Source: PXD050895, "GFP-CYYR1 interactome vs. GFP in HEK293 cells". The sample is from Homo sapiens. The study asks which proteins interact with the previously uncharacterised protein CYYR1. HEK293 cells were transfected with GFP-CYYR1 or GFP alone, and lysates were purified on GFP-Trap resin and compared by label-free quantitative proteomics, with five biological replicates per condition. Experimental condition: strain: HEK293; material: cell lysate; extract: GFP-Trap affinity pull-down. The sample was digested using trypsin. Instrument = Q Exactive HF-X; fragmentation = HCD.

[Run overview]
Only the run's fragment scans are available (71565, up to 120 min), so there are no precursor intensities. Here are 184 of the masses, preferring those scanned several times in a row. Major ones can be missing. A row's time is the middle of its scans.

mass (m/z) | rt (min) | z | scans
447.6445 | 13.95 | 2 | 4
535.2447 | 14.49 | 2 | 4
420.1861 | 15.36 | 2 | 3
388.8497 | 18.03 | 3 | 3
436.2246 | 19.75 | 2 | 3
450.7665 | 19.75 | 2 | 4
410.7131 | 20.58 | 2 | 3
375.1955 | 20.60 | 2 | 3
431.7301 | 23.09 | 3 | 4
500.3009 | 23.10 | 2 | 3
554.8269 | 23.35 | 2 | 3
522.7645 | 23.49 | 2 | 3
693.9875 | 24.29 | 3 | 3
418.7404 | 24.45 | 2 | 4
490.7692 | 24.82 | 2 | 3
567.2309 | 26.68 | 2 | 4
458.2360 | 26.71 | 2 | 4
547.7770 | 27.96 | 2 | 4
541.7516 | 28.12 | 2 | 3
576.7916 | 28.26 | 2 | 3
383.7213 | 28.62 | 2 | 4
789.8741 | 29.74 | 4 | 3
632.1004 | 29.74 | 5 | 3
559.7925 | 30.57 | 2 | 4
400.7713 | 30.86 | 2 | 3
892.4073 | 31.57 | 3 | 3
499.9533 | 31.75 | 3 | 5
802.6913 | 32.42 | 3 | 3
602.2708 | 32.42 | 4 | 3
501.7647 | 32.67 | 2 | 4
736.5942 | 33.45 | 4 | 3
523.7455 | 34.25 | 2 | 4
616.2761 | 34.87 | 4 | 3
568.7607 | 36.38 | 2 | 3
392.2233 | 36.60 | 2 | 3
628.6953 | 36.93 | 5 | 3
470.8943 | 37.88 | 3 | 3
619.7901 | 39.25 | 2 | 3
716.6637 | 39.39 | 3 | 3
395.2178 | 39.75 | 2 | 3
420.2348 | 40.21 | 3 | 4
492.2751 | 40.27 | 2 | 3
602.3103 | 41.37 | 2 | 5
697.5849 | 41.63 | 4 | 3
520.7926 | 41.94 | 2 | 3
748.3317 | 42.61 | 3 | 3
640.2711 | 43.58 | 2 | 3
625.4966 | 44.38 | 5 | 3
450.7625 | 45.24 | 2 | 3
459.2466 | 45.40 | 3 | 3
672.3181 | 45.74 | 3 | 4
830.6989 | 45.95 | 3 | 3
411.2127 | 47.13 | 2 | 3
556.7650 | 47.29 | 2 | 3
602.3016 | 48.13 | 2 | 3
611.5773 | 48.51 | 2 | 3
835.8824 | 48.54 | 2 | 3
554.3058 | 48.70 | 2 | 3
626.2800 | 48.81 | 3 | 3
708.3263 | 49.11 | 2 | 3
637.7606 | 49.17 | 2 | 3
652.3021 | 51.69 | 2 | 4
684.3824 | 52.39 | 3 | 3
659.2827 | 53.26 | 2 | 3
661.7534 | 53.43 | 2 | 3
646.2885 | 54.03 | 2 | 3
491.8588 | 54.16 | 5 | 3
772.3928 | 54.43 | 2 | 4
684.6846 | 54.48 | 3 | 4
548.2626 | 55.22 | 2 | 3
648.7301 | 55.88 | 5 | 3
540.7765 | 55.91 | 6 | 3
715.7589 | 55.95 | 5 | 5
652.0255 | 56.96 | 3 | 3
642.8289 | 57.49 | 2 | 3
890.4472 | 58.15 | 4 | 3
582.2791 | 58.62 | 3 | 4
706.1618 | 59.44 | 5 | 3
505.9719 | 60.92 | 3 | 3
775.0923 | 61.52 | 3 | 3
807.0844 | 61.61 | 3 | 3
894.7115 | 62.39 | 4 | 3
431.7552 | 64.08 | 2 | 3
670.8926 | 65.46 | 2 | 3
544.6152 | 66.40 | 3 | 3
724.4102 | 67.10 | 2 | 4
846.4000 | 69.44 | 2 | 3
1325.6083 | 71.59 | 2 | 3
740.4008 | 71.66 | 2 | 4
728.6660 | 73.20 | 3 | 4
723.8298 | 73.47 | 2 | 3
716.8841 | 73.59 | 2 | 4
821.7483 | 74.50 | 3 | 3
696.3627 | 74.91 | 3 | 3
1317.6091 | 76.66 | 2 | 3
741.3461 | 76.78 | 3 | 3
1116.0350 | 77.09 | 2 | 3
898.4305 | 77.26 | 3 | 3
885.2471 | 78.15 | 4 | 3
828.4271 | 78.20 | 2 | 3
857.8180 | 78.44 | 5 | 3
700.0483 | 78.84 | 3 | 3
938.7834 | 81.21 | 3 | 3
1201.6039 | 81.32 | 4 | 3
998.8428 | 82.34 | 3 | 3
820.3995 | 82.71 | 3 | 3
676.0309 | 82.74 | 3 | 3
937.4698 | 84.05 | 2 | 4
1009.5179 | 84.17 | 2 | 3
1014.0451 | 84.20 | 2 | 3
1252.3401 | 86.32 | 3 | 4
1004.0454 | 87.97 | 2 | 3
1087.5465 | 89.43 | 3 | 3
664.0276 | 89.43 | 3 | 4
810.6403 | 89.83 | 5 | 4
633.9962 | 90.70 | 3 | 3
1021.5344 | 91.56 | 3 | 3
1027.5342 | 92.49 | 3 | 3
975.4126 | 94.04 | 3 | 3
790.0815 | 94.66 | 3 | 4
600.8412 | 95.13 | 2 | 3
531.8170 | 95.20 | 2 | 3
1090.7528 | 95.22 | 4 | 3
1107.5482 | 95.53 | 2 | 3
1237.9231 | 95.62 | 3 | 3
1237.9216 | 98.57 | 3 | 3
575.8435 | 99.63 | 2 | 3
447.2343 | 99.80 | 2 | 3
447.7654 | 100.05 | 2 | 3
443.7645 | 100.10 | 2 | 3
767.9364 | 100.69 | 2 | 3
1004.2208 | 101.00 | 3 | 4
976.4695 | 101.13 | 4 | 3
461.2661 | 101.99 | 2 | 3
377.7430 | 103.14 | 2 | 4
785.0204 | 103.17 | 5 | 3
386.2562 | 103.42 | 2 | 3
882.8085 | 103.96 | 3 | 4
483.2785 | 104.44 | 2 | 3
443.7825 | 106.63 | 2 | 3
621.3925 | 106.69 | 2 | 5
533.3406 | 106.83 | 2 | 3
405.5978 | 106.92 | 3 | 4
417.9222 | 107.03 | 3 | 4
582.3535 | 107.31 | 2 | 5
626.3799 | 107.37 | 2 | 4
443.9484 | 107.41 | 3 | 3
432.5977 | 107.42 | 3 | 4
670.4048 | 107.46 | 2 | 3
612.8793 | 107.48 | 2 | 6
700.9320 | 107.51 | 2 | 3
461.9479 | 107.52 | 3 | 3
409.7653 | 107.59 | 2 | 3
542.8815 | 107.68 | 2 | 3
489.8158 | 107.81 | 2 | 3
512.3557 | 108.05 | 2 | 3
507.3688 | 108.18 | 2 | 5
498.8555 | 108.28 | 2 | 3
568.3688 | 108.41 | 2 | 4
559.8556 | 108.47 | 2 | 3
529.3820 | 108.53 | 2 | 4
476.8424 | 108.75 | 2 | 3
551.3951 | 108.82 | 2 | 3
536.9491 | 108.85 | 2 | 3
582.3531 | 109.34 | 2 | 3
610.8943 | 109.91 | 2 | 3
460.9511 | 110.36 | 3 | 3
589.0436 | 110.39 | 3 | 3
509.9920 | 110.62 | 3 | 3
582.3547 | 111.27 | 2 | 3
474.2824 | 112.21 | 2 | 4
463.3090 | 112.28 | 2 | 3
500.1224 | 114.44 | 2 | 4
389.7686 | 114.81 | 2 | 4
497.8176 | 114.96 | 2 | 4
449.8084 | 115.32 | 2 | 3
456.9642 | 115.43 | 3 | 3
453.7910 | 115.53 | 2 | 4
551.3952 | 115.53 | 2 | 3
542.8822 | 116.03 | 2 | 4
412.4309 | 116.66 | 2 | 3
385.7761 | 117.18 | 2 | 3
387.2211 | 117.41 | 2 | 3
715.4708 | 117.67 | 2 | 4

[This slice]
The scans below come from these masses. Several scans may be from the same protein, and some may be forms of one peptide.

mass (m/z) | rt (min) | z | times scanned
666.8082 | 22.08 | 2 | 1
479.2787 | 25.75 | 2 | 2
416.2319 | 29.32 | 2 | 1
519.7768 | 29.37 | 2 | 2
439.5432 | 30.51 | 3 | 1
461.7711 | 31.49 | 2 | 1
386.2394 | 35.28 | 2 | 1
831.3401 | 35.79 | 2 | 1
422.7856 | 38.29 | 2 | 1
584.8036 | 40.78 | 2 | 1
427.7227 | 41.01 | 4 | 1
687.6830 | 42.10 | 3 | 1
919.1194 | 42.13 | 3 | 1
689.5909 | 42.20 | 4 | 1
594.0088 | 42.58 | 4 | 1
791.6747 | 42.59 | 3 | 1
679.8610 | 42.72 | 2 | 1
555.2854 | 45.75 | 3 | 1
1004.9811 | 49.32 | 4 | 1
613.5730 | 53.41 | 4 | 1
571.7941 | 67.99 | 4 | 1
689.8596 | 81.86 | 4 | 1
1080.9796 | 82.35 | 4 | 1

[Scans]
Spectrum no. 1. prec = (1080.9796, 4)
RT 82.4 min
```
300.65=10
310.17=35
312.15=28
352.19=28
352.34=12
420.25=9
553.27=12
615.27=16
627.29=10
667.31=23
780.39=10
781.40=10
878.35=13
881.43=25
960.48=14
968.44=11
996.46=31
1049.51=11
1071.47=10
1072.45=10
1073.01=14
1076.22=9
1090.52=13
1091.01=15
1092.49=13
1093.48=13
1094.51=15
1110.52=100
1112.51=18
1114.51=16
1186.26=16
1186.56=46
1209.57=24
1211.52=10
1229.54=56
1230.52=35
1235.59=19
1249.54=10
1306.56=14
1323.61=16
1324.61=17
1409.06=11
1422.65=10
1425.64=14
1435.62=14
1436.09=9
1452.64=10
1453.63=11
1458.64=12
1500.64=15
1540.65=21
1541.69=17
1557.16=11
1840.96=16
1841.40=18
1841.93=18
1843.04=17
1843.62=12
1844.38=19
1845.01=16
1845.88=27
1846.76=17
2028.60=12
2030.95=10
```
Peptide candidates: {"ITHPTDTSNFDPVDPDKLWSDDNEEENVNDTLNGWYK": "90%"}
Identified fragments: 310.17 [y2]; 312.15 [internal DPV]; 352.19 [b3]; 553.27 [y4]; 615.27 [b11^2]; 667.31 [y5]; 780.39 [y6]; 881.43 [y7]; 996.46 [y8]; 1090.52 [b19^2]; 1092.49 [y9-H2O]; 1093.48 [y9-NH3]; 1110.52 [y9]; 1114.51 [b10]; 1209.57 [y10]; 1211.52 [b11-H2O]; 1229.54 [b11]; 1323.61 [y11]; 1324.61 [y11 iso1]; 1425.64 [b13]; 1435.62 [y12-NH3]; 1452.64 [y12]; 1453.63 [y12 iso1]; 1540.65 [b14]

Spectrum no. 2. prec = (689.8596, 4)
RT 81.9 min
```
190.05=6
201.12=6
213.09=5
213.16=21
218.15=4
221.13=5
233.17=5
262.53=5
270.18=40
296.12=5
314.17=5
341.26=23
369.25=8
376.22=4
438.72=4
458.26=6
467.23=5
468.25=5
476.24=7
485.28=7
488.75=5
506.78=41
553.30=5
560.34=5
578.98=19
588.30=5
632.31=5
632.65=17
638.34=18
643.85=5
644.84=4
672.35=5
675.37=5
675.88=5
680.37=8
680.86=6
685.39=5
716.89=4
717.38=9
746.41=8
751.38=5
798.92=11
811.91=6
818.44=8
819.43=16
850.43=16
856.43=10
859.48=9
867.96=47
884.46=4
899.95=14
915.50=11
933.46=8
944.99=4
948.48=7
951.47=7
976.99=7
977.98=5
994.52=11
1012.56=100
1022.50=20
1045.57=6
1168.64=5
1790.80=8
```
Peptide candidates: {"AIRPPCPDTAPPSSALHWLADLATQK": "90%"}
Identified fragments: 376.22 [y3]; 467.23 [b9-H2O^2]; 476.24 [b9^2]; 553.30 [internal PPSSAL]; 560.34 [y5]; 578.98 [y16^3]; 638.34 [b6]; 675.37 [y6]; 717.38 [b7-H2O]; 746.41 [y7]; 819.43 [y15^2]; 850.43 [b8]; 856.43 [b17^2]; 859.48 [y8]; 867.96 [y16^2]; 933.46 [b9-H2O]; 944.99 [y18-H2O^2]; 951.47 [b9]; 994.52 [a10]; 1022.50 [b10]; 1045.57 [y9]

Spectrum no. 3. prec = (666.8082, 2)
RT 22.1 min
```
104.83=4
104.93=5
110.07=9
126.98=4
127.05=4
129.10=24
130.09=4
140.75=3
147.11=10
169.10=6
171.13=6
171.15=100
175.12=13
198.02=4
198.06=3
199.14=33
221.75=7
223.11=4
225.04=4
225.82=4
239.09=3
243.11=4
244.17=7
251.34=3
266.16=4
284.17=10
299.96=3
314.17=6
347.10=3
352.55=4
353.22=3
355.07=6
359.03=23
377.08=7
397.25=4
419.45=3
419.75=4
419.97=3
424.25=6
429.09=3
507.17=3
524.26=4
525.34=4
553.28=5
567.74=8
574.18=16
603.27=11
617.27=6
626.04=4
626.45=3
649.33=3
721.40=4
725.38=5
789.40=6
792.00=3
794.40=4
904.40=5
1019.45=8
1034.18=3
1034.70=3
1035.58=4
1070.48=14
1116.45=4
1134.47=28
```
Peptide candidates: {"VVDDDGM(ox)TSLHK": "99%"}
Identified fragments: 110.07 [imm. H]; 129.10 [y1-H2O]; 130.09 [y1-NH3]; 147.11 [y1]; 171.15 [a2]; 199.14 [b2]; 266.16 [y2-H2O]; 284.17 [y2]; 314.17 [b3]; 397.25 [y3]; 567.74 [y10^2]; 617.27 [y11^2]; 789.40 [y7]; 1019.45 [y9]; 1070.48 [y10-CH4SO]; 1116.45 [y10-H2O]; 1134.47 [y10]

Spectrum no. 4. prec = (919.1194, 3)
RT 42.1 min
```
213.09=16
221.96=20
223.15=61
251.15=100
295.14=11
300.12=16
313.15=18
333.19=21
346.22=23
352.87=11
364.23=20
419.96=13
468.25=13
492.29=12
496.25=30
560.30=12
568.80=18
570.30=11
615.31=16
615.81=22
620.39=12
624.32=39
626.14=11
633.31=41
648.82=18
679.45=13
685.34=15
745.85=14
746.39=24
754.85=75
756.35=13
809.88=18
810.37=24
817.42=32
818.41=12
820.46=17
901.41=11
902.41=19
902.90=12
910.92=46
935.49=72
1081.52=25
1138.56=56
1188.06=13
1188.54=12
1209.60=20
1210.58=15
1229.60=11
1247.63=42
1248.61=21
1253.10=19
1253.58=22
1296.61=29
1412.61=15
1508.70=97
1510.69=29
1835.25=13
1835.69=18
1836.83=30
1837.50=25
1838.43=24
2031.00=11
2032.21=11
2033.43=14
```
Peptide candidates: {"HLIQKAEDPSQPDSAGYTALHYASR": "99%"}
Identified fragments: 213.09 [internal DP]; 223.15 [a2]; 251.15 [b2]; 295.14 [internal PSQ-H2O]; 300.12 [internal DPS]; 313.15 [internal PSQ]; 333.19 [y3]; 346.22 [b6^2]; 364.23 [b3]; 468.25 [b8^2]; 492.29 [b4]; 496.25 [y4]; 560.30 [b10^2]; 615.31 [y5-H2O]; 615.81 [b11-NH3^2]; 620.39 [b5]; 624.32 [b11^2]; 633.31 [y5]; 648.82 [y12^2]; 745.85 [y14-H2O^2]; 746.39 [y6]; 754.85 [y14^2]; 809.88 [y15-H2O^2]; 810.37 [y15-NH3^2]; 817.42 [y7]; 820.46 [b7]; 902.41 [y17-NH3^2]; 910.92 [y17^2]; 935.49 [b8]; 1081.52 [y9]; 1138.56 [y10]; 1188.06 [y22-NH3^2]; 1209.60 [y11]; 1229.60 [b11-H2O]; 1247.63 [b11]; 1253.10 [y23^2]; 1296.61 [y12]; 1508.70 [y14]

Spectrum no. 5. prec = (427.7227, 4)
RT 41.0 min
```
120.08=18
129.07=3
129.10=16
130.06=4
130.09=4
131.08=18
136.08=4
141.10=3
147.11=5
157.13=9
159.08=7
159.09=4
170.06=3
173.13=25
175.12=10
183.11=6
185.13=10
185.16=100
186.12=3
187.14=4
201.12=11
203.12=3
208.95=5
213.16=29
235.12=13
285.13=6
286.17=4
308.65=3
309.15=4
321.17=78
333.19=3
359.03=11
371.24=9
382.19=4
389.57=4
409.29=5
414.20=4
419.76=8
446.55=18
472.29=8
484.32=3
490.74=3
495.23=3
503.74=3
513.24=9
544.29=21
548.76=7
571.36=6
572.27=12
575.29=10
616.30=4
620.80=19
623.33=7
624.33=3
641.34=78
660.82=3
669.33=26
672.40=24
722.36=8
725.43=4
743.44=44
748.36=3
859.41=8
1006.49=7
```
Peptide candidates: {"VLSAPPHFHFGQTNR": "99%"}
Identified fragments: 120.08 [imm. F]; 175.12 [y1]; 185.16 [a2]; 213.16 [b2]; 382.19 [internal PHF]; 414.20 [y10^3]; 446.55 [y11^3]; 495.23 [y8-NH3^2]; 503.74 [y8^2]; 572.27 [y9^2]; 575.29 [y5]; 616.30 [internal PPHFH]; 620.80 [y10^2]; 660.82 [y11-NH3^2]; 669.33 [y11^2]; 722.36 [y6]; 748.36 [y13^2]; 859.41 [y7]; 1006.49 [y8]

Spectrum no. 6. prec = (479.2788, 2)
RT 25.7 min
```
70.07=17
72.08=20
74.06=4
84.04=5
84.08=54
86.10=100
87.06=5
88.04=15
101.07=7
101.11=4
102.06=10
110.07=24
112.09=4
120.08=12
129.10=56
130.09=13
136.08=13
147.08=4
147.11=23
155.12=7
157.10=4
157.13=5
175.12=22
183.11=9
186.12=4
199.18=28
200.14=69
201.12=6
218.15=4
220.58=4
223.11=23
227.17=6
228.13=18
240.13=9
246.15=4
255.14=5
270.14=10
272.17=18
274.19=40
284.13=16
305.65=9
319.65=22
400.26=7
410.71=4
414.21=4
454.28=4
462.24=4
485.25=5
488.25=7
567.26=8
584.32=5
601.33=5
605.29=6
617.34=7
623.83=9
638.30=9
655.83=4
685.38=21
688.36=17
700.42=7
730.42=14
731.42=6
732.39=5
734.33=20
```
Peptide candidates: {"NIIYHAVK": "98%"}
Identified fragments: 72.08 [imm. V]; 84.08 [imm. K-NH3]; 86.10 [imm. L/I]; 87.06 [a1]; 101.11 [imm. K]; 110.07 [imm. H]; 129.10 [y1-H2O]; 130.09 [y1-NH3]; 136.08 [imm. Y]; 147.11 [y1]; 200.14 [a2]; 228.13 [b2]; 414.21 [internal IYH]; 454.28 [y4]; 485.25 [internal IYHA]; 617.34 [y5]; 730.42 [y6]

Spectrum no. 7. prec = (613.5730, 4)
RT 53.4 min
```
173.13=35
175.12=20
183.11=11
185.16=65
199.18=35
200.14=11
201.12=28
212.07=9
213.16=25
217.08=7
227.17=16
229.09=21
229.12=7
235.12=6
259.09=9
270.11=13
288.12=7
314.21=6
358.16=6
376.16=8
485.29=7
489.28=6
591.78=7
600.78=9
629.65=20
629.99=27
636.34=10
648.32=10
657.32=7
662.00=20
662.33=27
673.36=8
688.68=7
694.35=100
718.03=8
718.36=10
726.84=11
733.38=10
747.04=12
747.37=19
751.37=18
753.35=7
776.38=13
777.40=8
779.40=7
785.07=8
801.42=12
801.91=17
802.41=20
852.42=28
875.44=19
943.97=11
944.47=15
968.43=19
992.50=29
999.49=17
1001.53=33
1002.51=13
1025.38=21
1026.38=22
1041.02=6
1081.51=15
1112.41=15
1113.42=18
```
Relative to scan 5, the neutral mass is about 743.40 Da heavier. Shared peaks include that scan's b2 and y1. Shifted by that mass, divided by the ion's charge: that scan's y8^2 to 875.44 (y14^2 here), y9^2 to 943.97 (y15^2 here), y10^2 to 992.50 (y16^2 here), y10^3 to 662.00 (y16^3 here), y11^2 to 1041.02 (y17^2 here).
Peptide candidates: {"VLSAPPHFHFGQTNRTPEFLR": "99%"}
Identified fragments: 175.12 [y1]; 185.16 [a2]; 213.16 [b2]; 629.65 [y15^3]; 629.99 [b17^3]; 662.00 [y16^3]; 662.33 [y16^3 iso1]; 694.35 [y17^3]; 718.03 [y18^3]; 733.38 [y12^2]; 747.04 [y19^3]; 747.37 [y19^3 iso1]; 801.91 [y13^2]; 802.41 [y13^2 iso1]; 875.44 [y14^2]; 943.97 [y15^2]; 944.47 [y15^2 iso1]; 992.50 [y16^2]; 1041.02 [y17^2]

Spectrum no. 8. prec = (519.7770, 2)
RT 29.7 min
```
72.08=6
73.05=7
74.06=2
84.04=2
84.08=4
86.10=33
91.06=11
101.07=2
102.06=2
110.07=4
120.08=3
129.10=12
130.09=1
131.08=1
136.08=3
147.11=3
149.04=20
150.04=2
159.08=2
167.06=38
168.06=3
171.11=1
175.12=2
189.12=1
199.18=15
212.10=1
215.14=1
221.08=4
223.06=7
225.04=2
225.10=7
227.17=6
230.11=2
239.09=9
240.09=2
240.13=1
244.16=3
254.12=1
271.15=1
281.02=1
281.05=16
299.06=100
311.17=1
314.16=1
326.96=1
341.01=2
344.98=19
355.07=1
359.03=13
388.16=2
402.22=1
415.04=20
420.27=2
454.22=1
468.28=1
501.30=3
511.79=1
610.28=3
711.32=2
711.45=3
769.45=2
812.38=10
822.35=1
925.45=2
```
Peptide candidates: {"ILTTGENYK": "99%"}
Identified fragments: 74.06 [imm. T]; 84.04 [imm. E-H2O]; 84.08 [imm. K-NH3]; 86.10 [imm. L/I]; 102.06 [imm. E]; 129.10 [y1-H2O]; 130.09 [y1-NH3]; 136.08 [imm. Y]; 147.11 [y1]; 199.18 [a2]; 227.17 [b2]; 454.22 [y8-H2O^2]; 468.28 [b5-H2O]; 610.28 [y5]; 711.32 [y6]; 812.38 [y7]; 925.45 [y8]

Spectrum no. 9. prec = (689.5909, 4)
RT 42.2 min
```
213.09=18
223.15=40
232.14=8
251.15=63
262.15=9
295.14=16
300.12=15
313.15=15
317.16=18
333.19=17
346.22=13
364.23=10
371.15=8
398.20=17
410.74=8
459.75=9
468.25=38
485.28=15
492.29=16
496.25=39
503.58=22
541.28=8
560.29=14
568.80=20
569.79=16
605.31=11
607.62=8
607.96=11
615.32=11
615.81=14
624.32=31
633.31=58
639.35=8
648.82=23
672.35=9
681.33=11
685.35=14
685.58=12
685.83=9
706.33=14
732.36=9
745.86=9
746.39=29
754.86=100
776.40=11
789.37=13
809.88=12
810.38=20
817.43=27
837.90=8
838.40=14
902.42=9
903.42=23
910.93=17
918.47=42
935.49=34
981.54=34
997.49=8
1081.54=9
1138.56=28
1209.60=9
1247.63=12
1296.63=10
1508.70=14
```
Same neutral mass as scan 4, at another charge and at about the same time. Shared peaks include scan 4's y9, y10, y11, y12, y12^2, y14, y14^2 and y17^2.
Peptide candidates: {"HLIQKAEDPSQPDSAGYTALHYASR": "99%"}
Identified fragments: 213.09 [internal DP]; 223.15 [a2]; 251.15 [b2]; 262.15 [y2]; 295.14 [internal PSQ-H2O]; 300.12 [internal DPS]; 313.15 [internal PSQ]; 317.16 [y5^2]; 333.19 [y3]; 364.23 [b3]; 371.15 [internal PDSA]; 410.74 [b7^2]; 459.75 [y8^2]; 468.25 [b8^2]; 492.29 [b4]; 496.25 [y4]; 503.58 [y14^3]; 541.28 [y9^2]; 560.29 [b10^2]; 569.79 [y10^2]; 605.31 [y11^2]; 607.62 [y17^3]; 607.96 [y17^3 iso1]; 615.32 [b11-H2O^2]; 615.81 [b11-NH3^2]; 624.32 [b11^2]; 633.31 [y5]; 648.82 [y12^2]; 706.33 [y13^2]; 745.86 [y14-H2O^2]; 746.39 [y6]; 754.86 [y14^2]; 809.88 [y15-H2O^2]; 810.38 [y15-NH3^2]; 817.43 [y7]; 837.90 [b16^2]; 838.40 [b16^2 iso1]; 902.42 [y17-NH3^2]; 910.93 [y17^2]; 918.47 [y8]; 935.49 [b8]; 1081.54 [y9]; 1138.56 [y10]; 1209.60 [y11]; 1247.63 [b11]; 1296.63 [y12]; 1508.70 [y14]

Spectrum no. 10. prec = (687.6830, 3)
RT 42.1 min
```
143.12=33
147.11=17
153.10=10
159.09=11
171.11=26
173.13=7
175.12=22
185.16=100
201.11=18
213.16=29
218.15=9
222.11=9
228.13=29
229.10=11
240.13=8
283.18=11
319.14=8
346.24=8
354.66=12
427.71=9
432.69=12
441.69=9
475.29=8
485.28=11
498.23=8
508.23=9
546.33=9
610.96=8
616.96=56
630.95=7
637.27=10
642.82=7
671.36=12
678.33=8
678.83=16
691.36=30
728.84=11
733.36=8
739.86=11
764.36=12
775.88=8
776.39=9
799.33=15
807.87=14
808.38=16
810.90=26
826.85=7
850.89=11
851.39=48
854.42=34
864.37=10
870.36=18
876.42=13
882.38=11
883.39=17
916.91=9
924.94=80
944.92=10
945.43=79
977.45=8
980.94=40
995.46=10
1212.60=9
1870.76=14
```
Peptide candidates: {"LVPMAAHEASSLYSEEKAK": "99%"}
Identified fragments: 147.11 [y1]; 185.16 [a2]; 213.16 [b2]; 218.15 [y2]; 346.24 [y3]; 427.71 [y7^2]; 475.29 [y4]; 616.96 [y17^3]; 637.27 [internal PMAAHE]; 691.36 [y6]; 739.86 [y13^2]; 810.90 [y15^2]; 854.42 [y7]; 876.42 [y16^2]; 924.94 [y17^2]; 1212.60 [y11]

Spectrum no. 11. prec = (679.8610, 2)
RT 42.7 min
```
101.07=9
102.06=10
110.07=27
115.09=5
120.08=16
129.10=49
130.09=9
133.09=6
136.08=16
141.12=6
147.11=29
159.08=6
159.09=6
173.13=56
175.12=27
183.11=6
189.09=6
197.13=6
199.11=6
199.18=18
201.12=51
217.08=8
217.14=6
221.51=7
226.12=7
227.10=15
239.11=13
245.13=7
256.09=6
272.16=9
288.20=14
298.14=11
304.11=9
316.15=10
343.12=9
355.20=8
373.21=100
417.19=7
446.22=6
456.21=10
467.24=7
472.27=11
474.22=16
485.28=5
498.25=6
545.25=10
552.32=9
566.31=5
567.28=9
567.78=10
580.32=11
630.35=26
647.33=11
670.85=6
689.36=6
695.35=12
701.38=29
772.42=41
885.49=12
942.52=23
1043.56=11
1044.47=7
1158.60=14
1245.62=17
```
Peptide candidates: {"ISDTGLAAGTVPEK": "99%"}
Identified fragments: 102.06 [imm. E]; 129.10 [y1-H2O]; 130.09 [y1-NH3]; 147.11 [y1]; 159.08 [internal TG]; 173.13 [a2]; 183.11 [b2-H2O]; 189.09 [internal DT-CO]; 197.13 [internal VP]; 199.11 [internal PE-CO]; 201.12 [b2]; 217.08 [internal DT]; 227.10 [internal PE]; 272.16 [internal TGL]; 298.14 [b3-H2O]; 304.11 [internal SDT]; 316.15 [b3]; 355.20 [y3-H2O]; 373.21 [y3]; 417.19 [b4]; 446.22 [a5]; 456.21 [b5-H2O]; 472.27 [y4]; 474.22 [b5]; 630.35 [y6]; 670.85 [prec-H2O^2]; 701.38 [y7]; 772.42 [y8]; 885.49 [y9]; 942.52 [y10]; 1043.56 [y11]; 1158.60 [y12]; 1245.62 [y13]

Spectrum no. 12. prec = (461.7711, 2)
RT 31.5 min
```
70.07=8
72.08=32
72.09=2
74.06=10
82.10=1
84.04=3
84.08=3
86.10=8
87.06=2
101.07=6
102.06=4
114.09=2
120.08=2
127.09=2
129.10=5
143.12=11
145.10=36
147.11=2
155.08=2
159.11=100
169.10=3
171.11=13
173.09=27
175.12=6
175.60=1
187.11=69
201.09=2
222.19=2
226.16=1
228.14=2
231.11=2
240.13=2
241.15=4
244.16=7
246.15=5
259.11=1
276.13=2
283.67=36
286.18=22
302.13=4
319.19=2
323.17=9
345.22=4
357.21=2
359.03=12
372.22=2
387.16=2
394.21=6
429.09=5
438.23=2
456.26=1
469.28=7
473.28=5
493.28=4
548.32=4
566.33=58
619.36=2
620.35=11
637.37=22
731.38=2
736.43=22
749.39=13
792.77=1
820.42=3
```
Peptide candidates: {"SVVAPPGAPK": "99%"}
Identified fragments: 70.07 [imm. P]; 72.08 [imm. V]; 84.08 [imm. K-NH3]; 127.09 [internal PG-CO]; 129.10 [y1-H2O]; 143.12 [internal VA-CO]; 147.11 [y1]; 155.08 [internal PG]; 159.11 [a2]; 169.10 [b2-H2O]; 171.11 [internal VA]; 187.11 [b2]; 226.16 [y2-H2O]; 244.16 [y2]; 283.67 [y6^2]; 286.18 [b3]; 319.19 [y7^2]; 323.17 [internal APPG]; 357.21 [b4]; 372.22 [y4]; 469.28 [y5]; 566.33 [y6]; 637.37 [y7]; 736.43 [y8]
Looks chimeric with: TAEFQVAR [z=2] - 173.09 [b2]; 175.12 [y1]; 246.15 [y2]; 302.13 [b3]; 345.22 [y3]; 473.28 [y4]; 620.35 [y5]; 749.39 [y6]; 820.42 [y7]

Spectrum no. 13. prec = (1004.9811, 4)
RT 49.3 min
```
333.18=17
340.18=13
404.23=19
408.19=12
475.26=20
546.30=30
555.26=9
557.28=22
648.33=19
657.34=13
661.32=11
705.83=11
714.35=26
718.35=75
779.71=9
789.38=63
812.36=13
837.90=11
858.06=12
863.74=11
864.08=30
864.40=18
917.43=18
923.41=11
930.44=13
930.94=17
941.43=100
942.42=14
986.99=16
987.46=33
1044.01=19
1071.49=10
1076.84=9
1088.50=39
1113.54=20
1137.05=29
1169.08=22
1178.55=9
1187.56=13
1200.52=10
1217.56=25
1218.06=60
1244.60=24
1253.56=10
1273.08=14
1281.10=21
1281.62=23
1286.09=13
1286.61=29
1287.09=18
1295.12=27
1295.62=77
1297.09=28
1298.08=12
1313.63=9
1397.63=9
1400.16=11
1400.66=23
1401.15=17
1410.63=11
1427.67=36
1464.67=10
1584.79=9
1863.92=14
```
Peptide candidates: {"FREIQQELSSGRNEGQLNGETNTPIEGNQAGDAAASAR via the M+1 peak": "85%", "other": "15%"}
Identified fragments: 333.18 [y3]; 340.18 [internal PIE]; 404.23 [y4]; 475.26 [y5]; 546.30 [b4]; 557.28 [b9-H2O^2]; 657.34 [b5-NH3]; 661.32 [y7]; 705.83 [y15-NH3^2]; 714.35 [y15^2]; 718.35 [y8]; 789.38 [y9]; 837.90 [b14^2]; 863.74 [b23^3]; 864.08 [b23^3 iso1]; 917.43 [y10]; 930.44 [b16^2]; 930.94 [b16^2 iso1]; 986.99 [b17^2]; 1044.01 [b18^2]; 1071.49 [y12-NH3]; 1088.50 [y12]; 1113.54 [b9-H2O]; 1137.05 [b20^2]; 1178.55 [b21-H2O^2]; 1187.56 [b21^2]; 1200.52 [y13-NH3]; 1217.56 [y13]; 1244.60 [b22^2]; 1286.09 [b23-H2O^2]; 1286.61 [b23-NH3^2]; 1295.12 [b23^2]; 1295.62 [b23^2 iso1]; 1313.63 [y14-NH3]; 1400.16 [b25^2]; 1400.66 [b25^2 iso1]; 1410.63 [y15-NH3]; 1427.67 [y15]

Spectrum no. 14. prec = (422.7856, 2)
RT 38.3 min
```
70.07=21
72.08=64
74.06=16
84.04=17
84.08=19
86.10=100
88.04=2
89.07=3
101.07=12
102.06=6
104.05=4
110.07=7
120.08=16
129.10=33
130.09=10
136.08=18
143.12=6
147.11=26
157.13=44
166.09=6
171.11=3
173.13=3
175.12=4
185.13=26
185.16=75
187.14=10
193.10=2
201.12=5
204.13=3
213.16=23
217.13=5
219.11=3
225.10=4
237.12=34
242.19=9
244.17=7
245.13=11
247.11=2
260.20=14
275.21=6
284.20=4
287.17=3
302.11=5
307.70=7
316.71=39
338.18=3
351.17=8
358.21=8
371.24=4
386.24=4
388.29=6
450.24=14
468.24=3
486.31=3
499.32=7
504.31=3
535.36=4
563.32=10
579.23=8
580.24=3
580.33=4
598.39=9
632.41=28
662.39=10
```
Peptide candidates: {"LVPFLKK": "80%", "other": "20%"}
Identified fragments: 70.07 [imm. P]; 72.08 [imm. V]; 84.08 [imm. K-NH3]; 86.10 [imm. L/I]; 120.08 [imm. F]; 129.10 [y1-H2O]; 130.09 [y1-NH3]; 147.11 [y1]; 185.16 [a2]; 213.16 [b2]; 217.13 [internal PF-CO]; 242.19 [internal LK]; 245.13 [internal PF]; 275.21 [y2]; 316.71 [y5^2]; 358.21 [internal PFL]; 388.29 [y3]; 486.31 [internal PFLK]; 535.36 [y4]; 632.41 [y5]

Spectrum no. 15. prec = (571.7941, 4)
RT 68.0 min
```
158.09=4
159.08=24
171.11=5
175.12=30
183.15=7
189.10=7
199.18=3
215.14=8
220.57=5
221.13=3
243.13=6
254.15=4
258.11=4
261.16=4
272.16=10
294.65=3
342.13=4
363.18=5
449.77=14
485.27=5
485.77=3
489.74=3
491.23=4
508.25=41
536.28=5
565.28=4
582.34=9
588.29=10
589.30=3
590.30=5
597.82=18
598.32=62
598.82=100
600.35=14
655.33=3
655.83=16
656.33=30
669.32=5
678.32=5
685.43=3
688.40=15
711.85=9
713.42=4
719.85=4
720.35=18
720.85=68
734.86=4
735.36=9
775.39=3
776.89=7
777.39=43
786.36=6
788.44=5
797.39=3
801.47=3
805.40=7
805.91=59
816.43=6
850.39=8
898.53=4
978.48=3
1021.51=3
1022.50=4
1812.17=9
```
Peptide candidates: {"LRTAGTICLETFKDFPQMGR": "99%"}
Identified fragments: 158.09 [y1-NH3]; 175.12 [y1]; 294.65 [y5^2]; 363.18 [y3]; 489.74 [y8^2]; 491.23 [y4]; 582.34 [b6-H2O]; 588.29 [y5]; 600.35 [b6]; 669.32 [y11-H2O^2]; 678.32 [y11^2]; 685.43 [a7]; 713.42 [b7]; 734.86 [y12^2]; 735.36 [y6]; 786.36 [y13^2]; 788.44 [a8]; 816.43 [b8]; 850.39 [y7]; 978.48 [y8]

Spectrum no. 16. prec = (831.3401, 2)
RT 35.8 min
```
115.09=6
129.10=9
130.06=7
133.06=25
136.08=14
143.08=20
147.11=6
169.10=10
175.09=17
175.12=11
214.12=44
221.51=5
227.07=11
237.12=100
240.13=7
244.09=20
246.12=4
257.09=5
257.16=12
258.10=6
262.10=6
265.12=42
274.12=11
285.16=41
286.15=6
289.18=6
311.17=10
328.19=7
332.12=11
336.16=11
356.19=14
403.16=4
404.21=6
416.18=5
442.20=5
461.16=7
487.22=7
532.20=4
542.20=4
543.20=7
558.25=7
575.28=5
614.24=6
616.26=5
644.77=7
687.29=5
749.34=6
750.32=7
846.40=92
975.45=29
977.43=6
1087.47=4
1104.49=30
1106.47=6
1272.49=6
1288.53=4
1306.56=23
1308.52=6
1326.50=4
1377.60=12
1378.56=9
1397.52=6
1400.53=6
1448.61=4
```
Peptide candidates: {"TYASGYAHYEEQEN": "90%"}
Identified fragments: 133.06 [y1]; 136.08 [imm. Y]; 237.12 [a2]; 244.09 [y2-H2O]; 262.10 [y2]; 265.12 [b2]; 336.16 [b3]; 1308.52 [y11-H2O]

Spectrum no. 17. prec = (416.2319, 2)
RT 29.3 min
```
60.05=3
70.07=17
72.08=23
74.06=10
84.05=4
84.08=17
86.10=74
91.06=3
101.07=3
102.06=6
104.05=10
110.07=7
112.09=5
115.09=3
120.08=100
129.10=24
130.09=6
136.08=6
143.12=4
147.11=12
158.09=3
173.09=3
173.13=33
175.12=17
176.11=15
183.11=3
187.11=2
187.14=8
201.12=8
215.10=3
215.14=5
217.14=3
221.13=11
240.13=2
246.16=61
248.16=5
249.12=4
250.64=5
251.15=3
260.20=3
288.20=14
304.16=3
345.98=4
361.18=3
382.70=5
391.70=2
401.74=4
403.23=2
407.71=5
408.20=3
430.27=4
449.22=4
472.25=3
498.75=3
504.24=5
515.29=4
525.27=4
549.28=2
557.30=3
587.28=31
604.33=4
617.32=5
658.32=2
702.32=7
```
Peptide candidates: {"LTIAEER": "25%", "other": "75%"}
Identified fragments: 74.06 [imm. T]; 84.05 [imm. E-H2O]; 86.10 [imm. L/I]; 102.06 [imm. E]; 112.09 [imm. R-NH3]; 158.09 [y1-NH3]; 175.12 [y1]; 187.14 [a2]; 215.14 [b2]; 304.16 [y2]; 407.71 [prec-NH3^2]; 504.24 [y4]; 617.32 [y5]

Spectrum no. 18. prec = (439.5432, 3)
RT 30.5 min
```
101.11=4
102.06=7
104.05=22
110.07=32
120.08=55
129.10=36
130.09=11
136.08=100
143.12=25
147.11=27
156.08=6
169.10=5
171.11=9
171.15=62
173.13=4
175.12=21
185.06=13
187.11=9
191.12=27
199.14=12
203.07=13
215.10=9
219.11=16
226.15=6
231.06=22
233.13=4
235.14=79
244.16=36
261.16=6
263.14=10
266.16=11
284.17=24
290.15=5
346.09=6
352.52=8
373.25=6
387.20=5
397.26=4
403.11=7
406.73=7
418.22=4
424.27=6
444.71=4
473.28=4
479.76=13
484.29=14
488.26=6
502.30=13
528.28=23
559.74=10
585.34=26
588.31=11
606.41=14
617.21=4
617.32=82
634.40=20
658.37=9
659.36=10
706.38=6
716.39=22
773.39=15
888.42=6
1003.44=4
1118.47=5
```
Against scan 3, the neutral mass is about 15.99 Da lighter. The peaks in common include that scan's b2, y1, y2 and y3. Shifted by that mass, divided by the ion's charge: scan 3's y7 to 773.39, y9 to 1003.44, y10 to 1118.47, y10^2 to 559.74.
Peptide candidates: {"VVDDDGMTSLHK": "99%"}
Identified fragments: 101.11 [imm. K]; 104.05 [imm. M]; 110.07 [imm. H]; 129.10 [y1-H2O]; 130.09 [y1-NH3]; 147.11 [y1]; 171.15 [a2]; 199.14 [b2]; 266.16 [y2-H2O]; 284.17 [y2]; 346.09 [internal DDD]; 387.20 [y7^2]; 397.26 [y3]; 403.11 [internal DDDG]; 444.71 [y8^2]; 484.29 [y4]; 559.74 [y10^2]; 585.34 [y5]; 773.39 [y7]; 888.42 [y8]; 1003.44 [y9]; 1118.47 [y10]
Looks chimeric with: YVDEVVR [z=2] - 175.12 [y1]; 263.14 [b2]; 373.25 [y3]; 502.30 [y4]; 617.32 [y5]; 716.39 [y6]

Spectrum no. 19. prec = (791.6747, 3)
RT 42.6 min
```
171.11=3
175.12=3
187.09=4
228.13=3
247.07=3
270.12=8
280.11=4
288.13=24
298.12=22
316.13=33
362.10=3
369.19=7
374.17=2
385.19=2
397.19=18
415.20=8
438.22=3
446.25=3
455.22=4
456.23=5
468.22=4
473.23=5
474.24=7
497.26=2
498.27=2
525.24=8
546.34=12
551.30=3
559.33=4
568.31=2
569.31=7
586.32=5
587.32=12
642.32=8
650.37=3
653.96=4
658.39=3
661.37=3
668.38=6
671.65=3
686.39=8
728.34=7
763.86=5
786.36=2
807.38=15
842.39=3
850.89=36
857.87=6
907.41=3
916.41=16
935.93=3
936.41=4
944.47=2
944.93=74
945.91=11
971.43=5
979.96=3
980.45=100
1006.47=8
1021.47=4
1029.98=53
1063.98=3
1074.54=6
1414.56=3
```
Peptide candidates: {"MDDPTVNWSNERYEECKEK": "60%", "other": "40%"}
Identified fragments: 247.07 [b2]; 362.10 [b3]; 374.17 [y6-H2O^2]; 857.87 [y13^2]; 907.41 [y14^2]; 1006.47 [y16^2]; 1063.98 [y17^2]

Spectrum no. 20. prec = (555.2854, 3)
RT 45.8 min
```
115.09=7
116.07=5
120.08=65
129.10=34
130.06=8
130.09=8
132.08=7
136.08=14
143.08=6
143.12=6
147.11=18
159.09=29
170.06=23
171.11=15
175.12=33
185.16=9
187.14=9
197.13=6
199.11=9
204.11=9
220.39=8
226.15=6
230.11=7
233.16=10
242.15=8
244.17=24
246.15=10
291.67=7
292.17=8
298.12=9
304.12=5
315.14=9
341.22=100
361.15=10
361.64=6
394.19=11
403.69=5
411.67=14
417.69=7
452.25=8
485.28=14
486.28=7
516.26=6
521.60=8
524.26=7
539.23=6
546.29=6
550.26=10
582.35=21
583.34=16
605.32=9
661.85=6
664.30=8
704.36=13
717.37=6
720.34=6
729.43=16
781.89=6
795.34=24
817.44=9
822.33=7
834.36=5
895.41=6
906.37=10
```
Peptide candidates: {"TPENHENLFLQPPK": "99%"}
Identified fragments: 120.08 [imm. F]; 129.10 [y1-H2O]; 130.09 [y1-NH3]; 147.11 [y1]; 171.11 [y3^2]; 199.11 [b2]; 226.15 [y2-H2O]; 244.17 [y2]; 341.22 [y3]; 411.67 [b7^2]; 452.25 [y4-NH3]; 521.60 [y13^3]; 729.43 [y6]; 822.33 [b7]

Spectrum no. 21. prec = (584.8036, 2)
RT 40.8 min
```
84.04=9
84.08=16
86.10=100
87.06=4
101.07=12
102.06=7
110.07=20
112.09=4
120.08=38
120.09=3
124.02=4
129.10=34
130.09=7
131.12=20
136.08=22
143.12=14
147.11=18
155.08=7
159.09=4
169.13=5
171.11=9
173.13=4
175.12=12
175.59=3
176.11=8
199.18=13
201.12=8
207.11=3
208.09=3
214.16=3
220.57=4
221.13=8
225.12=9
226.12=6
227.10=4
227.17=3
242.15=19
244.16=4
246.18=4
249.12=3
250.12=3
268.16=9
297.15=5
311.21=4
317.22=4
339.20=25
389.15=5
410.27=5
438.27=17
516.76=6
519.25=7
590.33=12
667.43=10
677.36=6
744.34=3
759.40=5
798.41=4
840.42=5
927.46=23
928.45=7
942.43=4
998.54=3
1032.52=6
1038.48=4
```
Peptide candidates: {"IQSYSPQAFK": "99%"}
Identified fragments: 84.04 [imm. Q-NH3]; 84.08 [imm. K-NH3]; 86.10 [imm. L/I]; 101.07 [imm. Q]; 120.08 [imm. F]; 129.10 [y1-H2O]; 130.09 [y1-NH3]; 136.08 [imm. Y]; 147.11 [y1]; 214.16 [a2]; 225.12 [b2-NH3]; 226.12 [internal PQ]; 242.15 [b2]; 297.15 [internal PQA]; 519.25 [y9-H2O^2]; 590.33 [y5]; 677.36 [y6]; 840.42 [y7]; 927.46 [y8]; 1038.48 [y9-NH3]

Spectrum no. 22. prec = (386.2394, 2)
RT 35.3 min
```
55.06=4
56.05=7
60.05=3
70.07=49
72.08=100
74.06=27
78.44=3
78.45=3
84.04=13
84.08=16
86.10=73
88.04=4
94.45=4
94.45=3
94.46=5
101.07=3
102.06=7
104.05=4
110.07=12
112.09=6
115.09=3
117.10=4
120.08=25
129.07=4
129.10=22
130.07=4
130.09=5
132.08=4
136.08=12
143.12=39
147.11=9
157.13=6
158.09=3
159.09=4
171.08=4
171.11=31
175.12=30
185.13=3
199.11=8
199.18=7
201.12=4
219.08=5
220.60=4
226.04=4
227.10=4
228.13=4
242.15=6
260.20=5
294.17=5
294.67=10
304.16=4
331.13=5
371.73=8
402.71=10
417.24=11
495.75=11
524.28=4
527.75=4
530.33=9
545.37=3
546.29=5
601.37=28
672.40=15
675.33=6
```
Peptide candidates: {"VAALLER": "99%"}
Identified fragments: 72.08 [imm. V]; 84.04 [imm. E-H2O]; 86.10 [imm. L/I]; 102.06 [imm. E]; 112.09 [imm. R-NH3]; 143.12 [a2]; 157.13 [internal AL-CO]; 158.09 [y1-NH3]; 171.11 [b2]; 175.12 [y1]; 185.13 [internal AL]; 242.15 [b3]; 304.16 [y2]; 417.24 [y3]; 530.33 [y4]; 601.37 [y5]; 672.40 [y6]

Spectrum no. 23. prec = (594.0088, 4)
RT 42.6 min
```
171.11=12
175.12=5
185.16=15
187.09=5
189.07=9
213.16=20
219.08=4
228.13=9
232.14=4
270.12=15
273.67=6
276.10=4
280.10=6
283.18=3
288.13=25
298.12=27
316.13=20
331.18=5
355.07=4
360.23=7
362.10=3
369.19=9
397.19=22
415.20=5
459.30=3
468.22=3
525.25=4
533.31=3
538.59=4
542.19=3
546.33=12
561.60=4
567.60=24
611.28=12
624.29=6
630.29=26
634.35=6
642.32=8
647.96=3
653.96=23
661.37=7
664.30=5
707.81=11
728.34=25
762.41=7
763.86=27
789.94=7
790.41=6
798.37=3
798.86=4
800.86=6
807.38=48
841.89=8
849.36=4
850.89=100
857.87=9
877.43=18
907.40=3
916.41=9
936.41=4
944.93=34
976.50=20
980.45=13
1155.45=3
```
Peptide candidates: {"MDDPTVNWSNERYEECKEK": "90%"}
Identified fragments: 219.08 [a2]; 362.10 [b3]; 542.19 [b5-H2O]; 664.30 [y10^2]; 707.81 [y11^2]; 800.86 [y12^2]; 849.36 [y13-NH3^2]; 857.87 [y13^2]; 907.40 [y14^2]

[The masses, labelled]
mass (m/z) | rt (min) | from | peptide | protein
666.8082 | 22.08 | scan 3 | VVDDDGM(ox)TSLHK | ANKRD39
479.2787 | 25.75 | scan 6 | NIIYHAVK | KDM3B (or a close relative)
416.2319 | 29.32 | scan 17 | LTIAEER (only a guess) | RPS4X (or a close relative), if the peptide is right
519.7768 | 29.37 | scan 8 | ILTTGENYK | BIRC2
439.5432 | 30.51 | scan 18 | VVDDDGMTSLHK | ANKRD39
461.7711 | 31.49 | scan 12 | SVVAPPGAPK | GSPT1
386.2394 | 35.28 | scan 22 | VAALLER | PTPN23
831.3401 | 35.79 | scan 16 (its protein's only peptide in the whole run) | TYASGYAHYEEQEN | ZNF330 (rests on one peptide)
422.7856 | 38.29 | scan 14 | LVPFLKK (uncertain) | GSPT1 (or a close relative), if the peptide is right
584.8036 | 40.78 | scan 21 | IQSYSPQAFK | LATS1
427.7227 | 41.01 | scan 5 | VLSAPPHFHFGQTNR | EEF1G
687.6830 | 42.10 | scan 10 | LVPMAAHEASSLYSEEKAK | PTPN23
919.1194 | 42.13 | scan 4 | HLIQKAEDPSQPDSAGYTALHYASR | ANKRD39
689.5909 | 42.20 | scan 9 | HLIQKAEDPSQPDSAGYTALHYASR | ANKRD39
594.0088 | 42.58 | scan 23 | MDDPTVNWSNERYEECKEK | GSPT1
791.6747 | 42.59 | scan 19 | MDDPTVNWSNERYEECKEK (uncertain) | GSPT1, if the peptide is right
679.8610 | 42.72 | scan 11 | ISDTGLAAGTVPEK | KDM3B
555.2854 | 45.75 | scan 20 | TPENHENLFLQPPK | KDM3B
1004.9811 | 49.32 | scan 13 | FREIQQELSSGRNEGQLNGETNTPIEGNQAGDAAASAR via the M+1 peak | SON
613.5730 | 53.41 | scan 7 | VLSAPPHFHFGQTNRTPEFLR | EEF1G
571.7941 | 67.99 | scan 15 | LRTAGTICLETFKDFPQMGR | GSPT1 (or a close relative)
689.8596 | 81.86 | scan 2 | AIRPPCPDTAPPSSALHWLADLATQK | KDM3B
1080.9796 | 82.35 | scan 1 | ITHPTDTSNFDPVDPDKLWSDDNEEENVNDTLNGWYK | LATS1

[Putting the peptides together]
- Scans 1 and 21: 2 peptides of Serine/threonine-protein kinase LATS1 (LATS1, O95835). These scans cover residues 631-640 and 1030-1066 of its 1130 residues.
- Scans 2, 6, 11 and 20: 4 peptides of Lysine-specific demethylase 3B (KDM3B, Q7LBC6). These scans cover residues 436-449, 614-627, 1207-1232 and 1738-1745 of its 1761 residues. 1 of the peptides could also come from a close relative.
- Scans 3, 4, 9 and 18: 2 peptides of Ankyrin repeat domain-containing protein 39 (ANKRD39, Q53RE8). These scans cover residues 49-73 and 125-136 of its 183 residues.
- Scans 5 and 7: 2 peptides of Elongation factor 1-gamma (EEF1G, P26641). These scans cover residues 31-51 of its 437 residues.
- Scans 10 and 22: 2 peptides of Tyrosine-protein phosphatase non-receptor type 23 (PTPN23, Q9H3S7). These scans cover residues 360-378 and 686-692 of its 1636 residues.
- Scans 12, 15 and 23: 3 peptides of Eukaryotic peptide chain release factor GTP-binding subunit ERF3A (GSPT1, P15170). These scans cover residues 62-71, 222-240 and 457-476 of its 499 residues. 1 of the peptides could also come from a close relative. Scans 14 and 19 may belong here too.